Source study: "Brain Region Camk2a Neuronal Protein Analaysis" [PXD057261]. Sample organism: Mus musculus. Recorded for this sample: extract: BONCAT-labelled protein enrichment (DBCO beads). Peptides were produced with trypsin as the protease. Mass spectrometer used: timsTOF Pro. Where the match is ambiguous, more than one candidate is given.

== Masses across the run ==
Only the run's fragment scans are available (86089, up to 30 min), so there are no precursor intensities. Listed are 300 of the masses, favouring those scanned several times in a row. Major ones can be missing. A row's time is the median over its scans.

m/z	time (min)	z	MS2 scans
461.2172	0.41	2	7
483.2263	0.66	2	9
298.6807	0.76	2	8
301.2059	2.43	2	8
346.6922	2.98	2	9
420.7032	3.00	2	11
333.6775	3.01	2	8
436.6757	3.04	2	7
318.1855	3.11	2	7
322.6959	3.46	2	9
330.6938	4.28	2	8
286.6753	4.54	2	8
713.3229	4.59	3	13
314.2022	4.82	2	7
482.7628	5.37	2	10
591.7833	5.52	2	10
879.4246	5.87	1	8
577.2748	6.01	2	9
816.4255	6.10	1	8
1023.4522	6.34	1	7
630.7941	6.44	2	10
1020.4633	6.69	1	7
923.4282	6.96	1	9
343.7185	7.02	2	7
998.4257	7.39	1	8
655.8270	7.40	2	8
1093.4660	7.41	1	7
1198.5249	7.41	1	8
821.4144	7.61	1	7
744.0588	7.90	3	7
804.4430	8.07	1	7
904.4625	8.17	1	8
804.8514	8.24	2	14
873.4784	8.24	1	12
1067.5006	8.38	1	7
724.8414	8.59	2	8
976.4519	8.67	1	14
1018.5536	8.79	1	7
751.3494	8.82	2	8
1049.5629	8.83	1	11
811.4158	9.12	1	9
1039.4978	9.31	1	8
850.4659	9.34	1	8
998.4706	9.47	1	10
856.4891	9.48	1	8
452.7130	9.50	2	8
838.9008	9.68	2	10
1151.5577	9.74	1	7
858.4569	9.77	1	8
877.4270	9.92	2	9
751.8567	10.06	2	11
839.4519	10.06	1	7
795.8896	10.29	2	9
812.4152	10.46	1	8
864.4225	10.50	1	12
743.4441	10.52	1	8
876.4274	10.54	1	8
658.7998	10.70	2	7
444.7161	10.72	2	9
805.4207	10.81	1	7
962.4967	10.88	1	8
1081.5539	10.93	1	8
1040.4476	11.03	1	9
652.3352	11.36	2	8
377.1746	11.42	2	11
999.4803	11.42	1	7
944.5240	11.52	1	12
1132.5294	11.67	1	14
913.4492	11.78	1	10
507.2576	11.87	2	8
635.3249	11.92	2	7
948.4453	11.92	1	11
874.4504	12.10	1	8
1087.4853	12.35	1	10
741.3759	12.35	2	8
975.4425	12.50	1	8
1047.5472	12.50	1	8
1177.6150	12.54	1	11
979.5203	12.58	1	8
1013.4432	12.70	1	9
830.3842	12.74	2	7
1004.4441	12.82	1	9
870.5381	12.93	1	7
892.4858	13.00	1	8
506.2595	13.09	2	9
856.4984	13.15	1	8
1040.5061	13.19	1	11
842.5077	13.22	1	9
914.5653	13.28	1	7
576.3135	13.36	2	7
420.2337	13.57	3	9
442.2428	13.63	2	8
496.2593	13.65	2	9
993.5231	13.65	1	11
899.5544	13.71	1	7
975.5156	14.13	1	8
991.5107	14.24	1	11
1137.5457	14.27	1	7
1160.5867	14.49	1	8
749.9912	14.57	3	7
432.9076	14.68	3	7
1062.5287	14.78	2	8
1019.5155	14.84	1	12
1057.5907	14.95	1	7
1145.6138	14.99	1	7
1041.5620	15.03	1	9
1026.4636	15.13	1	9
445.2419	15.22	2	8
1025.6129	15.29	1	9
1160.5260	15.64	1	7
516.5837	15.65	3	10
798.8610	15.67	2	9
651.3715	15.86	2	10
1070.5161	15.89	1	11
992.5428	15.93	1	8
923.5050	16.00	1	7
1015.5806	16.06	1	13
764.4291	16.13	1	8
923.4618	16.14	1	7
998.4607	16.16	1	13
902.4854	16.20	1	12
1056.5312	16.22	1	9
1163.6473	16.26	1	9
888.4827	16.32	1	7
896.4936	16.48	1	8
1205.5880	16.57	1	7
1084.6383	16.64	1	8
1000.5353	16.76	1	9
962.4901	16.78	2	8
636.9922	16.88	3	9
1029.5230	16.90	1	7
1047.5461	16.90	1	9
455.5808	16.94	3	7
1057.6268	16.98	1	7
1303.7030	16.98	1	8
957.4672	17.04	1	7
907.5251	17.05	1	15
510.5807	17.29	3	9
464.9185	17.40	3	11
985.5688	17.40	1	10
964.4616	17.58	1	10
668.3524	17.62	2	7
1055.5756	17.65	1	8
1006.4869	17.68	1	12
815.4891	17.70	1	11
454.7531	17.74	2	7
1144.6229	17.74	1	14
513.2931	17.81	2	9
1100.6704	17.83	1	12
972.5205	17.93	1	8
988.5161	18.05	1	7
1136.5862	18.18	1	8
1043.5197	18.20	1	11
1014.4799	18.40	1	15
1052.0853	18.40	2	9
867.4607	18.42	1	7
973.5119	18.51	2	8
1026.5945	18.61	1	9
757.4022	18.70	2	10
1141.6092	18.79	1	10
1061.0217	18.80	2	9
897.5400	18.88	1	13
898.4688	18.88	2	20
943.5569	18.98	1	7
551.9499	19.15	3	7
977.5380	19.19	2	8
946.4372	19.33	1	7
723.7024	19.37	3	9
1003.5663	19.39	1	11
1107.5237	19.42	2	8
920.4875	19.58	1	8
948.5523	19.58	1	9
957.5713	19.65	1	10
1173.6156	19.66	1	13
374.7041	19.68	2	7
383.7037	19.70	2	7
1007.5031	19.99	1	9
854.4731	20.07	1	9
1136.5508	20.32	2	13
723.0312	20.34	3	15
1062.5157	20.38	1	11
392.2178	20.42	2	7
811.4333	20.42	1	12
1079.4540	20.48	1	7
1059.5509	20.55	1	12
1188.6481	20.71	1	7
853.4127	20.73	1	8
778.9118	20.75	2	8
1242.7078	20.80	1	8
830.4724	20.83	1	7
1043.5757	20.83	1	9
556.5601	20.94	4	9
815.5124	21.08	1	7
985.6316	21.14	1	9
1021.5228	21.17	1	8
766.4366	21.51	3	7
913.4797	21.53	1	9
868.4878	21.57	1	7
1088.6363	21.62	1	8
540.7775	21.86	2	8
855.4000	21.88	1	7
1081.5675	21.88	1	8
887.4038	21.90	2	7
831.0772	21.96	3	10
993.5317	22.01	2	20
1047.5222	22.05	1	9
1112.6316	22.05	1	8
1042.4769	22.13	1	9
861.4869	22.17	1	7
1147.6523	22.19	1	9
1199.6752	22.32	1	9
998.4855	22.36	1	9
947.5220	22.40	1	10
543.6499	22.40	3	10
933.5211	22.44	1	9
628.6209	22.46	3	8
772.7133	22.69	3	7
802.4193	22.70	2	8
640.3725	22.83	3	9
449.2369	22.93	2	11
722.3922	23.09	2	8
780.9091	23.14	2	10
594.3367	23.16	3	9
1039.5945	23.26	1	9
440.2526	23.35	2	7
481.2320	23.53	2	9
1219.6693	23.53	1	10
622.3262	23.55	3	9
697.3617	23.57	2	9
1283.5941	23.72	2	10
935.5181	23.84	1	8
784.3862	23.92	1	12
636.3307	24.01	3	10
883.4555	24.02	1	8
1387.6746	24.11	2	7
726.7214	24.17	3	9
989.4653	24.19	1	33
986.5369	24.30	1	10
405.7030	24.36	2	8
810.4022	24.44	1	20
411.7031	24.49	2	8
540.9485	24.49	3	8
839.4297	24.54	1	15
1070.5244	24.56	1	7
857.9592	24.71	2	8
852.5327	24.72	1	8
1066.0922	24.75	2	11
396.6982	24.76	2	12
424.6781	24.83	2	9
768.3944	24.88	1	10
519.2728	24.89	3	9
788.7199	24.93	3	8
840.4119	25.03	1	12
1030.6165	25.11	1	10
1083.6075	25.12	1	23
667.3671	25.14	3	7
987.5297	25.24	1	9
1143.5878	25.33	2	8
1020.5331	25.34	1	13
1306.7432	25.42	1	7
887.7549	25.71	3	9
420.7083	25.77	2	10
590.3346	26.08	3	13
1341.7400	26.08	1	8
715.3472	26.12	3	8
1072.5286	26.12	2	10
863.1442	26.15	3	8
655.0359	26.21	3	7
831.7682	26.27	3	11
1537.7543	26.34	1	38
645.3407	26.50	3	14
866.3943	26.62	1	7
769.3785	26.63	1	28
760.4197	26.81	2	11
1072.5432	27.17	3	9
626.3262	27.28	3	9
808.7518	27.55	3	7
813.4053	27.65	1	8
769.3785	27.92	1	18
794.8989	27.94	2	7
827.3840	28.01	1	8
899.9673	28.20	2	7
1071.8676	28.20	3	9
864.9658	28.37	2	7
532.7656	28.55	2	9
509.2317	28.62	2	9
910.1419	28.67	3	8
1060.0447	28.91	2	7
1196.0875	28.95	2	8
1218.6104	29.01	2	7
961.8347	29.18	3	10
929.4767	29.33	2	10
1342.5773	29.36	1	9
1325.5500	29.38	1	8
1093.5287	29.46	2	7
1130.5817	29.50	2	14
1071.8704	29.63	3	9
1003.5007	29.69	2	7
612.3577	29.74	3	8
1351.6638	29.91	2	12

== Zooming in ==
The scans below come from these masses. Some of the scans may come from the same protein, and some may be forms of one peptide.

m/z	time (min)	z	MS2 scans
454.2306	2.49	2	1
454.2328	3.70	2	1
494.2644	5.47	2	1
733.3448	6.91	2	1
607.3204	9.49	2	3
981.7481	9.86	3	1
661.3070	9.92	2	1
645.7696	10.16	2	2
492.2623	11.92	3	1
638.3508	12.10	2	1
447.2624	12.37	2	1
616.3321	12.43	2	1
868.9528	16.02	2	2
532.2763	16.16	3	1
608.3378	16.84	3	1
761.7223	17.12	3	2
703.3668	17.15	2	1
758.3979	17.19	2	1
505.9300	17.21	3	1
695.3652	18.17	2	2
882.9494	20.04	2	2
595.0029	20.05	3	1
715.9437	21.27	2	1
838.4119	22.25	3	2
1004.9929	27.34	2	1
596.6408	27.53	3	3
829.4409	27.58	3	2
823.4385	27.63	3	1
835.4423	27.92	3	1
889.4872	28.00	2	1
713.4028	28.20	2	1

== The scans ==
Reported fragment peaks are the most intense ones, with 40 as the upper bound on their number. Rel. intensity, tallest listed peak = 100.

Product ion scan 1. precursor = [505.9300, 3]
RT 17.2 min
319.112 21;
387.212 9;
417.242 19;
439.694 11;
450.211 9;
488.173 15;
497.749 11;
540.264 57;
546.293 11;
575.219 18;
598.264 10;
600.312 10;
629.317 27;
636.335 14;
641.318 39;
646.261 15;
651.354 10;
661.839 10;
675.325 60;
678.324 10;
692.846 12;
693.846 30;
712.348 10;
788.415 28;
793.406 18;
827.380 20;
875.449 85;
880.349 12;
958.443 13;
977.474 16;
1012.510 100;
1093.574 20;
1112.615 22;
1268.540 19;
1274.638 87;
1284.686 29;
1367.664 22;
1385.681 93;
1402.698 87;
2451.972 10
Possible peptides: {"IQYVHSLEELER": "99%"}
What each peak is: 417.242 -> y3, 546.293 -> y4, 675.325 -> y5, 788.415 -> y6, 875.449 -> y7, 1012.510 -> y8, 1274.638 -> y10, 1402.698 -> y11, 497.749 -> y8-H2O++, 1093.574 -> y9-H2O, 629.317 -> y10-NH3++, 1385.681 -> y11-NH3, 692.846 -> y11-H2O++

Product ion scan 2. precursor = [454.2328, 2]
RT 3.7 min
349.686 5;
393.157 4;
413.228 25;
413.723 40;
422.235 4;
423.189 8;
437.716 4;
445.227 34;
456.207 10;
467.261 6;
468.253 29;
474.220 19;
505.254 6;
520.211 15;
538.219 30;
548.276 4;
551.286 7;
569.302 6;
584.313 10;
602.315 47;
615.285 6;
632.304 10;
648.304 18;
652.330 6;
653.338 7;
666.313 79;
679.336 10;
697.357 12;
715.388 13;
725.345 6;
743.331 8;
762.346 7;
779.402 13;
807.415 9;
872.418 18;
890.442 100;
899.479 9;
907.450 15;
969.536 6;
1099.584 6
Possible peptides: {"QIKDM[Oxidation]EK": "99%"}
What each peak is: 423.189 -> y3, 538.219 -> y4, 666.313 -> y5, 779.402 -> y6, 632.304 -> b5, 474.220 -> y4-CH4SO, 520.211 -> y4-H2O, 602.315 -> y5-CH4SO, 648.304 -> y5-H2O, 467.261 -> b4-H2O, 468.253 -> b4-NH3, 615.285 -> b5-NH3, 697.357 -> b6-CH4SO, 743.331 -> b6-H2O, 422.235 -> p-CH4SO++, 445.227 -> p-H2O++, 907.450 -> p

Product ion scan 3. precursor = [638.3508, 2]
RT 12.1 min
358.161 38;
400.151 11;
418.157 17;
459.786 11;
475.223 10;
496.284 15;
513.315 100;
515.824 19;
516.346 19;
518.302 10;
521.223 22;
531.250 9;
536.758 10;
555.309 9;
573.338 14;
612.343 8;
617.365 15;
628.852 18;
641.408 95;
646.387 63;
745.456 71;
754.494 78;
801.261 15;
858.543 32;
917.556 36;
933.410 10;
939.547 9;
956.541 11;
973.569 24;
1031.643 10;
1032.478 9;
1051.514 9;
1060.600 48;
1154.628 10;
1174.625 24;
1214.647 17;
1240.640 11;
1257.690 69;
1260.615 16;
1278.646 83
Possible peptides: {"TNSDIVETLRK": "99%"}
What each peak is: 646.387 -> y5, 745.456 -> y6, 858.543 -> y7, 973.569 -> y8, 1060.600 -> y9, 418.157 -> b4, 956.541 -> y8-NH3, 400.151 -> b4-H2O

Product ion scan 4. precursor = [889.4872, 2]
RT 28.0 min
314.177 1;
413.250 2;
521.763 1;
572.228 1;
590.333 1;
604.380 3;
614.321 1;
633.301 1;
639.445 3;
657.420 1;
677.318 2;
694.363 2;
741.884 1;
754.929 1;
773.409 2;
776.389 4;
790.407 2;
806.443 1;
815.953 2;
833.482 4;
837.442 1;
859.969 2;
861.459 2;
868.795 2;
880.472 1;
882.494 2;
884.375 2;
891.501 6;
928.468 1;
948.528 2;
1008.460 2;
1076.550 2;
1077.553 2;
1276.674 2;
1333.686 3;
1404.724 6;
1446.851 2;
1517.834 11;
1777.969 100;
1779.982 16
Possible peptides: {"FLLQSLEDLDTSLRK": "90%"}
What each peak is: 604.380 -> y5, 1076.550 -> y9, 1276.674 -> y11, 1404.724 -> y12, 1517.834 -> y13, 815.953 -> y14++, 694.363 -> y12-NH3++, 928.468 -> b8-H2O, 880.472 -> p-H2O++, 1777.969 -> p, 1077.553 -> y9 isotope

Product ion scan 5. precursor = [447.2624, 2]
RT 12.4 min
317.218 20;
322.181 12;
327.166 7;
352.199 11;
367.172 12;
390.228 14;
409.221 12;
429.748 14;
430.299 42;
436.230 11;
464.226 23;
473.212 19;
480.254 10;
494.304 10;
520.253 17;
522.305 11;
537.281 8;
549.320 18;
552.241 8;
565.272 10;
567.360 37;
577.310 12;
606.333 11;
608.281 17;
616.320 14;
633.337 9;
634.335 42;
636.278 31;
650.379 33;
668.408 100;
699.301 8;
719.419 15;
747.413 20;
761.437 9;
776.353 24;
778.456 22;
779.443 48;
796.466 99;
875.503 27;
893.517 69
Possible peptides: {"PQTHLGLK": "99%"}
What each peak is: 317.218 -> y3, 430.299 -> y4, 567.360 -> y5, 668.408 -> y6, 796.466 -> y7, 327.166 -> b3, 464.226 -> b4, 577.310 -> b5, 634.335 -> b6, 747.413 -> b7, 778.456 -> y7-H2O, 779.443 -> y7-NH3, 390.228 -> y7-NH3++, 616.320 -> b6-H2O, 436.230 -> a4, 606.333 -> a6, 719.419 -> a7, 893.517 -> p, 352.199 -> THL internal, 367.172 -> QTH internal, 409.221 -> THLG internal, 480.254 -> QTHL internal

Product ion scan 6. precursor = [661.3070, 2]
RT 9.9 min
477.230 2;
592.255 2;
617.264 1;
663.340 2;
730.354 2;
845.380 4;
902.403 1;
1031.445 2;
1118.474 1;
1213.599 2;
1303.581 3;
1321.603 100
Possible peptides: {"[Gln->pyro-Glu]-QRDYALDGESGK": "90%"}
What each peak is: 477.230 -> y5, 592.255 -> y6, 617.264 -> b5, 730.354 -> b6, 845.380 -> b7, 902.403 -> b8, 1031.445 -> b9, 1118.474 -> b10, 1321.603 -> p

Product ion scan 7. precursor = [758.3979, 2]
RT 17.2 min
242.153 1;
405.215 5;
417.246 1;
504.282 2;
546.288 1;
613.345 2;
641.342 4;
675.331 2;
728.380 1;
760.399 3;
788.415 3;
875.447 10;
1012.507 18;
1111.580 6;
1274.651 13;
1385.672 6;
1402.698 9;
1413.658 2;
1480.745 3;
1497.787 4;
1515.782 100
Same neutral mass as scan 1, at another charge and at about the same time. The peaks in common include that scan's y3, y4, y5, y6, y7, y8 and y11.
Possible peptides: {"IQYVHSLEELER": "99%"}
What each peak is: 417.246 -> y3, 546.288 -> y4, 675.331 -> y5, 788.415 -> y6, 875.447 -> y7, 1012.507 -> y8, 1111.580 -> y9, 1402.698 -> y11, 242.153 -> b2, 405.215 -> b3, 504.282 -> b4, 641.342 -> b5, 728.380 -> b6, 1385.672 -> y11-NH3, 613.345 -> a5, 1515.782 -> p

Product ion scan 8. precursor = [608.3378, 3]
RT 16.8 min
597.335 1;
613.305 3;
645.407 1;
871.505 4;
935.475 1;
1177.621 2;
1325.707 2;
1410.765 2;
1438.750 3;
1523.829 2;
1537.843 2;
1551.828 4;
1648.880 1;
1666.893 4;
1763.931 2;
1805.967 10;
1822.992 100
Possible peptides: {"RESTRPPQPEFLLPR": "99%"}
What each peak is: 645.407 -> y5, 871.505 -> y7, 597.335 -> y10++, 1537.843 -> y13, 1666.893 -> y14, 1438.750 -> b12, 1551.828 -> b13, 1648.880 -> b14, 613.305 -> b5-NH3, 935.475 -> b8-NH3, 1523.829 -> a13, 1822.992 -> p

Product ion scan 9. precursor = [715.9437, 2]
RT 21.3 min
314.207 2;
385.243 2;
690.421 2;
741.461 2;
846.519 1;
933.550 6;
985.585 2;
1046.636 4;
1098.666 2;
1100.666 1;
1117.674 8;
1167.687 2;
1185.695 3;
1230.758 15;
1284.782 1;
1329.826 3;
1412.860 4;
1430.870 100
Possible peptides: {"TVLAISRPFISVK": "99%"}
What each peak is: 690.421 -> y6, 846.519 -> y7, 933.550 -> y8, 1046.636 -> y9, 1117.674 -> y10, 1230.758 -> y11, 1329.826 -> y12, 314.207 -> b3, 385.243 -> b4, 741.461 -> b7, 985.585 -> b9, 1098.666 -> b10, 1185.695 -> b11, 1167.687 -> b11-H2O, 1430.870 -> p

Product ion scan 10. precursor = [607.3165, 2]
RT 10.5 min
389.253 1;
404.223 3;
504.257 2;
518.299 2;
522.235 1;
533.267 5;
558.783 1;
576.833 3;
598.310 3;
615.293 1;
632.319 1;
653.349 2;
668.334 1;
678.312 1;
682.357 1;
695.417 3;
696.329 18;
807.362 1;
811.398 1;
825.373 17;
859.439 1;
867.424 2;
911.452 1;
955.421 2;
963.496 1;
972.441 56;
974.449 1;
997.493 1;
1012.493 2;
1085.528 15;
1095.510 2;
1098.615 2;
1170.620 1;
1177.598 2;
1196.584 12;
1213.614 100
Possible peptides: {"KIFEYETQR": "99%"}
What each peak is: 404.223 -> y3, 533.267 -> y4, 696.329 -> y5, 825.373 -> y6, 972.441 -> y7, 1085.528 -> y8, 389.253 -> b3, 518.299 -> b4, 911.452 -> b7, 678.312 -> y5-H2O, 807.362 -> y6-H2O, 955.421 -> y7-NH3, 598.310 -> p-H2O++, 1213.614 -> p

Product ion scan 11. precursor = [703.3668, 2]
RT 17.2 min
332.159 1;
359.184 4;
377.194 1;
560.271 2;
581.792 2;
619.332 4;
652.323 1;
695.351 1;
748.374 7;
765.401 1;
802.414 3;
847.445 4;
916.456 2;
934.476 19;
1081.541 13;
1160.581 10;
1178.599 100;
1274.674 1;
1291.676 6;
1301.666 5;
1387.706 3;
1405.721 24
Possible peptides: {"NLPFSVENKW[Oxidation]R": "75%", "something else": "25%"}
What each peak is: 377.194 -> y2, 619.332 -> y4, 748.374 -> y5, 847.445 -> y6, 934.476 -> y7, 1081.541 -> y8, 1178.599 -> y9, 1291.676 -> y10, 359.184 -> y2-H2O, 1160.581 -> y9-H2O, 1405.721 -> p, 332.159 -> PFS internal, 560.271 -> PFSVE internal

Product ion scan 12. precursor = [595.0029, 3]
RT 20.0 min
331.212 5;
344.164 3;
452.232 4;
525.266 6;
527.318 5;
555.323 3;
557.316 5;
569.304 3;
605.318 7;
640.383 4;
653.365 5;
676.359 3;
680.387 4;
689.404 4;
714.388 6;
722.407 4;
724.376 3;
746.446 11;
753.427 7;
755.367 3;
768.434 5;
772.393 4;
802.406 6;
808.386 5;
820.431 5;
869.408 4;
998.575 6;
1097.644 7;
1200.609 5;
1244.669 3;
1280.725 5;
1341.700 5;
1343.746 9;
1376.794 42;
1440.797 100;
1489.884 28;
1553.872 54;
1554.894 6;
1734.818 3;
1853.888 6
Possible peptides: {"TQLPVM[Oxidation]VIITPQDRR": "98%"}
What each peak is: 772.393 -> y6, 998.575 -> y8, 1097.644 -> y9, 1244.669 -> y10, 1343.746 -> y11, 1440.797 -> y12, 1553.872 -> y13, 755.367 -> y6-NH3, 1376.794 -> y12-CH4SO, 1489.884 -> y13-CH4SO, 768.434 -> y13-H2O++, 344.164 -> PVM[Oxidation] internal

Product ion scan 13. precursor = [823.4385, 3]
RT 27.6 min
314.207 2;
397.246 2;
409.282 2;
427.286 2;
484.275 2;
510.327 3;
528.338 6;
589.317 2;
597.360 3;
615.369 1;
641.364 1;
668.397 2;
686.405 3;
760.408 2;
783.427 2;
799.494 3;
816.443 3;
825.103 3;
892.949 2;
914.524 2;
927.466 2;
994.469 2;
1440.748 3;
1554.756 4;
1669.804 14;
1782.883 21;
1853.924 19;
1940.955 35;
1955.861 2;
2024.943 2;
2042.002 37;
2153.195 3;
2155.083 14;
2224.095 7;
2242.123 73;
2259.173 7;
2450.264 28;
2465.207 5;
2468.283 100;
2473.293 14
Possible peptides: {"LISLTSALDD[Dehydrated]NKDGNINIDDLVK": "20%", "LISLTSALDDNKD[Dehydrated]GNINIDDLVK": "15%", "something else": "65%"}
The doubt is over which residue is modified.
What each peak is for the first candidate: 589.317 -> y5, 816.443 -> y7, 1554.756 -> y14, 1669.804 -> y15, 1782.883 -> y16, 1853.924 -> y17, 927.466 -> y17++, 1940.955 -> y18, 2042.002 -> y19, 2155.083 -> y20, 2242.123 -> y21, 314.207 -> b3, 427.286 -> b4, 528.338 -> b5, 615.369 -> b6, 686.405 -> b7, 799.494 -> b8, 914.524 -> b9, 1440.748 -> y13-NH3, 2224.095 -> y21-H2O, 409.282 -> b4-H2O, 510.327 -> b5-H2O, 597.360 -> b6-H2O, 668.397 -> b7-H2O, 2468.283 -> p

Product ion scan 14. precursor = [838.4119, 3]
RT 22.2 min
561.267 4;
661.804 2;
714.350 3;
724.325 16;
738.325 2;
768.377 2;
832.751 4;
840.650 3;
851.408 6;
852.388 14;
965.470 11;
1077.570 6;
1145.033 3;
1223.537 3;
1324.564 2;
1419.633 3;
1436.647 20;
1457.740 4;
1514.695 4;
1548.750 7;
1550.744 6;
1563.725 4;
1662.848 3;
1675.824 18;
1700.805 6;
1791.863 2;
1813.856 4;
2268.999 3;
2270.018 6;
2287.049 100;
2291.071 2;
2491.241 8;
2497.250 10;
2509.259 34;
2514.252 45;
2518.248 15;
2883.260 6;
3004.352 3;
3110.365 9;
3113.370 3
Possible peptides: {"LIPM[Oxidation]EHVQLPDC[Carbamidomethyl]VLQYEEQR": "90%"}
What each peak is: 561.267 -> y4, 724.325 -> y5, 852.388 -> y6, 965.470 -> y7, 1436.647 -> y11, 2287.049 -> y18, 1077.570 -> b9, 1548.750 -> b13, 1419.633 -> y11-NH3, 2270.018 -> y18-NH3, 738.325 -> PM[Oxidation]EHVQ internal

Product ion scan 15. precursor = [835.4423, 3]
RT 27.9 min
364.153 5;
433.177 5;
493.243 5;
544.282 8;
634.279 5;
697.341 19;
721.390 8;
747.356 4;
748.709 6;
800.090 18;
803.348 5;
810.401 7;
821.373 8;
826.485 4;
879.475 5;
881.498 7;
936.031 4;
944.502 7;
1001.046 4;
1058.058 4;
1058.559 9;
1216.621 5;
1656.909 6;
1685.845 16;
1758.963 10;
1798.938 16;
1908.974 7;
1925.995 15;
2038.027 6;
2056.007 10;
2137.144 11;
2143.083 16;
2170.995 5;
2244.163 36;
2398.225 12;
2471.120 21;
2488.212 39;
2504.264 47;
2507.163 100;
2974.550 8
Possible peptides: {"LFEDELTLDNLTRP[Oxidation]QLVALC[Carbamidomethyl]K": "30%", "something else": "70%"}
What each peak is: 1656.909 -> y14, 879.475 -> y15++, 936.031 -> y16++, 1058.058 -> y18++, 2244.163 -> y19, 634.279 -> b5, 747.356 -> b6, 1058.559 -> y18++ isotope

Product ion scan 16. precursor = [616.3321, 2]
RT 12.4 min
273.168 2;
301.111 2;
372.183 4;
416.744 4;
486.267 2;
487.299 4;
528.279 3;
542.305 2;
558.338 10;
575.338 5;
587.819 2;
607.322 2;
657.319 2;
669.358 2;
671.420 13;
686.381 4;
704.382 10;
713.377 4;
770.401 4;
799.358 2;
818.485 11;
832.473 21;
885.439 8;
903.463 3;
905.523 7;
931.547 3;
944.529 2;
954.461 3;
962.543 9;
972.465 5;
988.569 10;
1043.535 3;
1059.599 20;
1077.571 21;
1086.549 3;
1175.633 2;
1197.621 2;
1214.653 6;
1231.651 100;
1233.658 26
Possible peptides: {"GDAGVKELDSLK": "99%"}
What each peak is: 575.338 -> y5, 704.382 -> y6, 832.473 -> y7, 416.744 -> y7++, 931.547 -> y8, 988.569 -> y9, 1059.599 -> y10, 587.819 -> y11++, 301.111 -> b4, 528.279 -> b6, 657.319 -> b7, 770.401 -> b8, 885.439 -> b9, 972.465 -> b10, 686.381 -> y6-H2O, 486.267 -> y9-NH3++, 954.461 -> b10-H2O, 607.322 -> p-H2O++, 1231.651 -> p

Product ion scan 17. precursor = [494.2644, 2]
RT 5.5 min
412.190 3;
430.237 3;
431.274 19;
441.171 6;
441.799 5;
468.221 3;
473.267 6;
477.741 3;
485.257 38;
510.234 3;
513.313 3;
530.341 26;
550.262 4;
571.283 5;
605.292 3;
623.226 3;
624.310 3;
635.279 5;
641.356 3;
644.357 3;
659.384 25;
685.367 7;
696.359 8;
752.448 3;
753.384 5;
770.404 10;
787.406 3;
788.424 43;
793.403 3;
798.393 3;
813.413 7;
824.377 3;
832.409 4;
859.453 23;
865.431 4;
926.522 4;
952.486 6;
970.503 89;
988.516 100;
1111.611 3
Possible peptides: {"QAEEVKQR": "99%"}
What each peak is: 431.274 -> y3, 530.341 -> y4, 659.384 -> y5, 788.424 -> y6, 859.453 -> y7, 430.237 -> y7++, 813.413 -> b7, 513.313 -> y4-NH3, 770.404 -> y6-H2O, 485.257 -> p-H2O++

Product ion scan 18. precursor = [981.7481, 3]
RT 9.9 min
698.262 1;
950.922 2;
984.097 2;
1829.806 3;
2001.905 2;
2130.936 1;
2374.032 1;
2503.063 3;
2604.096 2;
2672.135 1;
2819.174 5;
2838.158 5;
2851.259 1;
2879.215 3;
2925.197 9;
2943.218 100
Possible peptides: {"SEEKPETVEEEDRAAEATEDQETSM[Oxidation]S": "90%"}
What each peak is: 698.262 -> y6, 1829.806 -> b16, 950.922 -> b17++, 2001.905 -> b18, 2130.936 -> b19, 2374.032 -> b21, 2503.063 -> b22, 2604.096 -> b23, 2838.158 -> b25, 2943.218 -> p

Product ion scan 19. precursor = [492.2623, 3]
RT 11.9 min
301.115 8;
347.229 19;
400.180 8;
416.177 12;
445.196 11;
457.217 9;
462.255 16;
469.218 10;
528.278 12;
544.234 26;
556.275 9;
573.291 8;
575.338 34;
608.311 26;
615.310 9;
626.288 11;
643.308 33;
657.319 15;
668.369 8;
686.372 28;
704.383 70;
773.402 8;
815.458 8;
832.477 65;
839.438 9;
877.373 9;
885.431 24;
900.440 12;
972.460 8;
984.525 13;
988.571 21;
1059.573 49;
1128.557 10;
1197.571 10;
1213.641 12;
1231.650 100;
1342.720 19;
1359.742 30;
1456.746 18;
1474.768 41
Relative to scan 16, the neutral mass is about 243.12 Da heavier. The peaks in common include that scan's y5, y6, y7 and y9. Shifted by that mass: scan 16's b4 to 544.234 (b6 here), b7 to 900.440 (b9 here), b9 to 1128.557 (b11 here).
Possible peptides: {"DKGDAGVKELDSLK": "99%"}
What each peak is: 347.229 -> y3, 462.255 -> y4, 575.338 -> y5, 704.383 -> y6, 832.477 -> y7, 988.571 -> y9, 1231.650 -> y12, 1359.742 -> y13, 416.177 -> b4, 544.234 -> b6, 643.308 -> b7, 900.440 -> b9, 1128.557 -> b11, 686.372 -> y6-H2O, 815.458 -> y7-NH3, 1213.641 -> y12-H2O, 1342.720 -> y13-NH3, 1197.571 -> b12-H2O, 615.310 -> a7, 1474.768 -> p, 301.115 -> GDAG internal

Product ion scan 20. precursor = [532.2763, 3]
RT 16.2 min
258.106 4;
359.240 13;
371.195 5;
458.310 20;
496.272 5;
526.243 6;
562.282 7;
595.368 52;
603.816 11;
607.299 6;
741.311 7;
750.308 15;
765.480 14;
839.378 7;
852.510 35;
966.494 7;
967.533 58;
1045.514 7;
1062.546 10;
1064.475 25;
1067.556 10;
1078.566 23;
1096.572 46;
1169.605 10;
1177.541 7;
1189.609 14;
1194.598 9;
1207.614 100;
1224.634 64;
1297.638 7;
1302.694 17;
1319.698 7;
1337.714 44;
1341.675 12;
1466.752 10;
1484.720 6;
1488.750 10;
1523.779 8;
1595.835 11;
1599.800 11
Possible peptides: {"AGELQEDSGLHVLAR": "99%"}
What each peak is: 359.240 -> y3, 458.310 -> y4, 595.368 -> y5, 765.480 -> y7, 852.510 -> y8, 967.533 -> y9, 1096.572 -> y10, 1224.634 -> y11, 1337.714 -> y12, 1466.752 -> y13, 1523.779 -> y14, 258.106 -> b3, 371.195 -> b4, 1078.566 -> y10-H2O, 1207.614 -> y11-NH3, 603.816 -> y11-H2O++, 1319.698 -> y12-H2O

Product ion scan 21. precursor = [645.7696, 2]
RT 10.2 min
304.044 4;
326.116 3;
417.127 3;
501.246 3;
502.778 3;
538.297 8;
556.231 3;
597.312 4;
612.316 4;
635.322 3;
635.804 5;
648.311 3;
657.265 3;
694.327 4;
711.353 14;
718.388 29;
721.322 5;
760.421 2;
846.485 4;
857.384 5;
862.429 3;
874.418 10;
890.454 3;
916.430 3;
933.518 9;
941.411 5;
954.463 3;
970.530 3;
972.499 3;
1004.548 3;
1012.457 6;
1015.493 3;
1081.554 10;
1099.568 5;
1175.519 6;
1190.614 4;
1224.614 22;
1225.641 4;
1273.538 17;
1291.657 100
Possible peptides: {"C[Pyro-carbamidomethyl]C[Carbamidomethyl]LYNNHQAK": "40%", "something else": "60%"}
What each peak is: 597.312 -> y5, 711.353 -> y6, 874.418 -> y7, 304.044 -> b2, 417.127 -> b3, 694.327 -> y6-NH3, 857.384 -> y7-NH3

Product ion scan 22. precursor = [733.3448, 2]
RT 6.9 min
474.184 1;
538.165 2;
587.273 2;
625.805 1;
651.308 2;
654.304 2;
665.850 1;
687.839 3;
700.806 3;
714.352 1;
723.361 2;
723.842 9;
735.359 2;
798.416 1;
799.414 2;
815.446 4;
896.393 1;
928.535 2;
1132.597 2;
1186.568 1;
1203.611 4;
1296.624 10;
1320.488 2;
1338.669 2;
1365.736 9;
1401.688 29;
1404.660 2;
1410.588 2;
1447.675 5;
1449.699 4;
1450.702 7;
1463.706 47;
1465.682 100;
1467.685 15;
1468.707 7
Possible peptides: {"M[Oxidation]DAGM[Oxidation]IGNQVNRK": "90%"}
What each peak is: 815.446 -> y7, 928.535 -> y8, 1132.597 -> y10, 1203.611 -> y11, 538.165 -> b5, 798.416 -> y7-NH3, 651.308 -> y12-NH3++

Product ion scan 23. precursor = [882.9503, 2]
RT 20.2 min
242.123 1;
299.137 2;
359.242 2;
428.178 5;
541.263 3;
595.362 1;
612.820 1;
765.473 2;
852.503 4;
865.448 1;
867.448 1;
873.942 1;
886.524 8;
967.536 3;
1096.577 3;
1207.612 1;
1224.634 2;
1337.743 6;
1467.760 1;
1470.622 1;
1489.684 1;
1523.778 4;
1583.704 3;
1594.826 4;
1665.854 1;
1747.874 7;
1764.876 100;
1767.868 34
Compared with scan 20, the neutral mass is about 170.08 Da heavier. The peaks in common include that scan's y5, y7, y8, y9, y10, y11, y12 and y14. Moved by the same mass: that scan's b3 to 428.178 (b5 here), b4 to 541.263 (b6 here).
Possible peptides: {"[Formyl]-AAAGELQEDSGLHVLAR": "90%"}
What each peak is: 359.242 -> y3, 595.362 -> y5, 765.473 -> y7, 852.503 -> y8, 967.536 -> y9, 1096.577 -> y10, 1224.634 -> y11, 612.820 -> y11++, 1337.743 -> y12, 1523.778 -> y14, 1594.826 -> y15, 1665.854 -> y16, 299.137 -> b4, 428.178 -> b5, 541.263 -> b6, 1207.612 -> y11-NH3, 873.942 -> p-H2O++

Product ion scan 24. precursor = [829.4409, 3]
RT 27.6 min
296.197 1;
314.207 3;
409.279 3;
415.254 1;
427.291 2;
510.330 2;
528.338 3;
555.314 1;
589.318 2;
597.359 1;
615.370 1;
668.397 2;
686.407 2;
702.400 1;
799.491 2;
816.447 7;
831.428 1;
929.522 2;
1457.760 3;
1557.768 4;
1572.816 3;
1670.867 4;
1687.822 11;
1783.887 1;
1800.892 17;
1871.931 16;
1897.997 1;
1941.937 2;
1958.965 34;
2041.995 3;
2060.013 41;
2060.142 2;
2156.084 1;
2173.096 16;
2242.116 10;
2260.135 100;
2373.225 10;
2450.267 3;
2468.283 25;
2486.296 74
Possible peptides: {"LISLTSALDDNKDGNINIDDLVK": "99%"}
What each peak is: 589.318 -> y5, 702.400 -> y6, 816.447 -> y7, 929.522 -> y8, 1457.760 -> y13, 1687.822 -> y15, 1800.892 -> y16, 1871.931 -> y17, 1958.965 -> y18, 2060.013 -> y19, 2173.096 -> y20, 2260.135 -> y21, 2373.225 -> y22, 314.207 -> b3, 427.291 -> b4, 528.338 -> b5, 615.370 -> b6, 686.407 -> b7, 799.491 -> b8, 1557.768 -> b15, 1670.867 -> b16, 1897.997 -> b18, 1783.887 -> y16-NH3, 1941.937 -> y18-NH3, 2041.995 -> y19-H2O, 2156.084 -> y20-NH3, 2242.116 -> y21-H2O, 296.197 -> b3-H2O, 409.279 -> b4-H2O, 510.330 -> b5-H2O, 597.359 -> b6-H2O, 668.397 -> b7-H2O, 2486.296 -> p, 415.254 -> ISLT internal

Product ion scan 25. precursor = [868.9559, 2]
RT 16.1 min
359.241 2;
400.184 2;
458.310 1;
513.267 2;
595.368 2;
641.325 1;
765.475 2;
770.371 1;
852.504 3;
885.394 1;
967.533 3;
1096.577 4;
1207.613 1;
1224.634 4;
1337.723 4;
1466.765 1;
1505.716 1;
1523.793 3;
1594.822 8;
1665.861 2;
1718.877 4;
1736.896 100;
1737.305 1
Compared with scan 23, the neutral mass is about 27.99 Da lighter. Shared peaks include that scan's y8, y9, y10, y11, y12, y14, y15 and y16. Moved by the same mass: that scan's b5 to 400.184, b6 to 513.267.
Possible peptides: {"AAAGELQEDSGLHVLAR": "99%"}
What each peak is: 359.241 -> y3, 458.310 -> y4, 595.368 -> y5, 765.475 -> y7, 852.504 -> y8, 967.533 -> y9, 1096.577 -> y10, 1224.634 -> y11, 1337.723 -> y12, 1466.765 -> y13, 1523.793 -> y14, 1594.822 -> y15, 1665.861 -> y16, 400.184 -> b5, 513.267 -> b6, 641.325 -> b7, 770.371 -> b8, 885.394 -> b9, 1207.613 -> y11-NH3, 1736.896 -> p

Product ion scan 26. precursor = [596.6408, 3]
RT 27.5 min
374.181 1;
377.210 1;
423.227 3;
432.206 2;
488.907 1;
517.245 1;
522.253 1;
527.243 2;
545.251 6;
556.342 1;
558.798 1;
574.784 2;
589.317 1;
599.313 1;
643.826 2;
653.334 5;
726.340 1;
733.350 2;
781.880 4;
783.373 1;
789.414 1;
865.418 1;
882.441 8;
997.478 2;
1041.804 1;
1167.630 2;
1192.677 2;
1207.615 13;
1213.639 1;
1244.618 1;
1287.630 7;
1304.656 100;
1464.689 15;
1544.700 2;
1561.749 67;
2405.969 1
Possible peptides: {"LLPC[Carbamidomethyl]PPLDFFRPC[Carbamidomethyl]R": "99%"}
What each peak is: 432.206 -> y3, 882.441 -> y6, 997.478 -> y7, 1207.615 -> y9, 1304.656 -> y10, 1464.689 -> y11, 488.907 -> y11+++, 1561.749 -> y12, 865.418 -> y6-NH3, 1287.630 -> y10-NH3, 643.826 -> y10-H2O++, 1544.700 -> y12-NH3, 423.227 -> PPLD internal

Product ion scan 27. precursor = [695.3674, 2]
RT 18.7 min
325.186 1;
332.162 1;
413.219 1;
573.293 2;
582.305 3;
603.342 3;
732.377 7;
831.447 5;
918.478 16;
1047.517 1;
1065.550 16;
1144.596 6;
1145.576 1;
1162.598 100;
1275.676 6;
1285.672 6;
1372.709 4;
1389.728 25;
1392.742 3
Possible peptides: {"NLPFSVENKWR": "99%"}
What each peak is: 603.342 -> y4, 732.377 -> y5, 831.447 -> y6, 918.478 -> y7, 1065.550 -> y8, 1162.598 -> y9, 1275.676 -> y10, 325.186 -> b3, 1144.596 -> y9-H2O, 1145.576 -> y9-NH3, 573.293 -> y9-NH3++, 1389.728 -> p, 332.162 -> PFS internal

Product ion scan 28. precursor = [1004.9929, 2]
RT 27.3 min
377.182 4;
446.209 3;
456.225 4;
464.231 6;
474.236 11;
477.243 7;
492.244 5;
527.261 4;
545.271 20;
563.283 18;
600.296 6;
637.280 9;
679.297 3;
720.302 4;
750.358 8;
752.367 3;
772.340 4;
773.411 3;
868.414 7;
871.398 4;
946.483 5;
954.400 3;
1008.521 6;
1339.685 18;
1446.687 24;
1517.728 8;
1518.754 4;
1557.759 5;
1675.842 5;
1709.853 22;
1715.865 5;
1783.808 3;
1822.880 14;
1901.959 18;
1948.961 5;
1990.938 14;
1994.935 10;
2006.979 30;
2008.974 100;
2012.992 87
Possible peptides: {"SVSAFAP[Oxidation]IC[Carbamidomethyl]NPVLC[Carbamidomethyl]SWGK": "35%", "something else": "65%"}
What each peak is: 477.243 -> y4, 637.280 -> y5, 750.358 -> y6, 946.483 -> y8, 1446.687 -> y12, 1517.728 -> y13, 868.414 -> y15++, 1822.880 -> y16, 492.244 -> b5, 563.283 -> b6, 474.236 -> b5-H2O, 545.271 -> b6-H2O, 2008.974 -> p, 377.182 -> SAFA internal

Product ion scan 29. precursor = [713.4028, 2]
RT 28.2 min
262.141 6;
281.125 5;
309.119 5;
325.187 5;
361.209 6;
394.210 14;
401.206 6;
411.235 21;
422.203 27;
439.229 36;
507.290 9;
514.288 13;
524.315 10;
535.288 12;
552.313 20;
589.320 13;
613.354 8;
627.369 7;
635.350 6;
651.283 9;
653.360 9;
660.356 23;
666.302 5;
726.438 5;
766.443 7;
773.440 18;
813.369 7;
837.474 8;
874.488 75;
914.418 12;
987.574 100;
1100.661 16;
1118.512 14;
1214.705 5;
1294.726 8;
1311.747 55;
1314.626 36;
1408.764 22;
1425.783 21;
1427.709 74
Possible peptides: {"GGPNIITLADIVKD": "99%"}
What each peak is: 262.141 -> y2, 361.209 -> y3, 589.320 -> y5, 660.356 -> y6, 773.440 -> y7, 874.488 -> y8, 987.574 -> y9, 1100.661 -> y10, 1214.705 -> y11, 1311.747 -> y12, 439.229 -> b5, 552.313 -> b6, 653.360 -> b7, 766.443 -> b8, 837.474 -> b9, 1294.726 -> y12-NH3, 309.119 -> b4-NH3, 422.203 -> b5-NH3, 535.288 -> b6-NH3, 635.350 -> b7-H2O, 411.235 -> a5, 524.315 -> a6, 325.187 -> PNI internal, 401.206 -> TLAD internal

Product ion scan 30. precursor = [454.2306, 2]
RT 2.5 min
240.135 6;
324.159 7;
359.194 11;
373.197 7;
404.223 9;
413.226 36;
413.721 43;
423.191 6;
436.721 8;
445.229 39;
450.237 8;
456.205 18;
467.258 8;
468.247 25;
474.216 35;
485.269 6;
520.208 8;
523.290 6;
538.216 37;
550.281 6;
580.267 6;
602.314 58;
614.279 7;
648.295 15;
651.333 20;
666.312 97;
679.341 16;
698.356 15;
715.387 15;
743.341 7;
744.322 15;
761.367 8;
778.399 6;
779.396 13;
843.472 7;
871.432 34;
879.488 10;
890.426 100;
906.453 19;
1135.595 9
Same precursor as scan 2. Recurring here: that scan's y3, y4, y5 and y6.
Possible peptides: {"QIKDM[Oxidation]EK": "99%"}
What each peak is: 423.191 -> y3, 538.216 -> y4, 666.312 -> y5, 779.396 -> y6, 485.269 -> b4, 359.194 -> y3-CH4SO, 474.216 -> y4-CH4SO, 520.208 -> y4-H2O, 602.314 -> y5-CH4SO, 648.295 -> y5-H2O, 467.258 -> b4-H2O, 468.247 -> b4-NH3, 743.341 -> b6-H2O, 744.322 -> b6-NH3, 445.229 -> p-H2O++

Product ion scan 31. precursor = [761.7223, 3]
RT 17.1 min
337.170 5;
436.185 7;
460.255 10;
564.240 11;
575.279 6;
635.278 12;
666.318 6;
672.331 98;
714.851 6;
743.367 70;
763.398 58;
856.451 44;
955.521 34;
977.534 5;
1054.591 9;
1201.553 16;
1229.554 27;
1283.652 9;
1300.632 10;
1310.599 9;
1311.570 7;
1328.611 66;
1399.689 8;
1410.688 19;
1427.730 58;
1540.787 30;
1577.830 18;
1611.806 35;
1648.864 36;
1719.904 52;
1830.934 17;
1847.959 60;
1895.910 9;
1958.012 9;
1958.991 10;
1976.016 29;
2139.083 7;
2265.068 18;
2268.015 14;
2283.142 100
Possible peptides: {"SGYQQAASEHGLVVIAPDTSPR": "99%"}
What each peak is: 460.255 -> y4, 575.279 -> y5, 672.331 -> y6, 743.367 -> y7, 856.451 -> y8, 955.521 -> y9, 1054.591 -> y10, 1577.830 -> y15, 1648.864 -> y16, 1719.904 -> y17, 1847.959 -> y18, 1976.016 -> y19, 2139.083 -> y20, 436.185 -> b4, 564.240 -> b5, 635.278 -> b6, 1229.554 -> b12, 1328.611 -> b13, 1540.787 -> b15, 1611.806 -> b16, 1830.934 -> y18-NH3, 1958.012 -> y19-H2O, 1958.991 -> y19-NH3, 1201.553 -> a12, 1300.632 -> a13, 2283.142 -> p

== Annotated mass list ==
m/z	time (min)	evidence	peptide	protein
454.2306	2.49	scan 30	QIKDM[Oxidation]EK	Efhd2
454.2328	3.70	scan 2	QIKDM[Oxidation]EK	Efhd2
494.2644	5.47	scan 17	QAEEVKQR	Efhd2
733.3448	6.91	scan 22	M[Oxidation]DAGM[Oxidation]IGNQVNRK	Naa35
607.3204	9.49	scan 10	KIFEYETQR	Emd
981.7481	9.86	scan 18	SEEKPETVEEEDRAAEATEDQETSM[Oxidation]S	Atcay
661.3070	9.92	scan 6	[Gln->pyro-Glu]-QRDYALDGESGK	Srp68
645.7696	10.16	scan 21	C[Pyro-carbamidomethyl]C[Carbamidomethyl]LYNNHQAK (only a guess)	Naa35, if the peptide is right
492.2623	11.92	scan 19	DKGDAGVKELDSLK	Bdh1
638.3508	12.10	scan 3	TNSDIVETLRK	Mef2a (or a close relative)
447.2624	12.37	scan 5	PQTHLGLK	Efhd2 (or a close relative)
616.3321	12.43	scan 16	GDAGVKELDSLK	Bdh1
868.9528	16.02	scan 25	AAAGELQEDSGLHVLAR	a variant or close relative of Efhd2
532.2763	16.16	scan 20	AGELQEDSGLHVLAR	a variant or close relative of Efhd2
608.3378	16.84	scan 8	RESTRPPQPEFLLPR	Atcay
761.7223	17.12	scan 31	SGYQQAASEHGLVVIAPDTSPR	Esd
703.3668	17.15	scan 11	NLPFSVENKW[Oxidation]R (uncertain)	Cox7c, if the peptide is right
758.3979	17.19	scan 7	IQYVHSLEELER	Atcay
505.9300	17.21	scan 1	IQYVHSLEELER	Atcay
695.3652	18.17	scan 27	NLPFSVENKWR	Cox7c
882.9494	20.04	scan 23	[Formyl]-AAAGELQEDSGLHVLAR	a variant or close relative of Efhd2
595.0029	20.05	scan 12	TQLPVM[Oxidation]VIITPQDRR	Nol6
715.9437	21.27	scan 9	TVLAISRPFISVK	Atcay
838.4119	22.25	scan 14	LIPM[Oxidation]EHVQLPDC[Carbamidomethyl]VLQYEEQR	Atcay
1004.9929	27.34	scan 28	SVSAFAP[Oxidation]IC[Carbamidomethyl]NPVLC[Carbamidomethyl]SWGK (only a guess)	Esd, if the peptide is right
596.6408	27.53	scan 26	LLPC[Carbamidomethyl]PPLDFFRPC[Carbamidomethyl]R	Nol6
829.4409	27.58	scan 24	LISLTSALDDNKDGNINIDDLVK	Letm1
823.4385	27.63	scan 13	LISLTSALDD[Dehydrated]NKDGNINIDDLVK (only a guess)	Letm1, if the peptide is right
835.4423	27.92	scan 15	LFEDELTLDNLTRP[Oxidation]QLVALC[Carbamidomethyl]K (only a guess)	Letm1, if the peptide is right
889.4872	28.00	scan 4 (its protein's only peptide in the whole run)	FLLQSLEDLDTSLRK	Cry2 (rests on one peptide)
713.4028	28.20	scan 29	GGPNIITLADIVKD	Csnk2a1

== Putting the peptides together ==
- Scans 1, 7, 8, 9, 14 and 18: 5 peptides of Caytaxin (Atcay, Q8BHE3). These scans cover residues 279-291, 296-327 and 332-372 of its 372 residues.
- Scans 2, 5, 17, 20, 23, 25 and 30: 5 peptides of EF-hand domain-containing protein D2 (Efhd2, Q9D8Y0) or of its close relatives.
- Scans 12 and 26: 2 peptides of Nucleolar protein 6 (Nol6, Q8R5K4). These scans cover residues 262-275 and 948-962 of its 1152 residues.
- Scans 16 and 19: 2 peptides of D-beta-hydroxybutyrate dehydrogenase, mitochondrial (Bdh1, Q80XN0). These scans cover residues 90-103 of its 343 residues.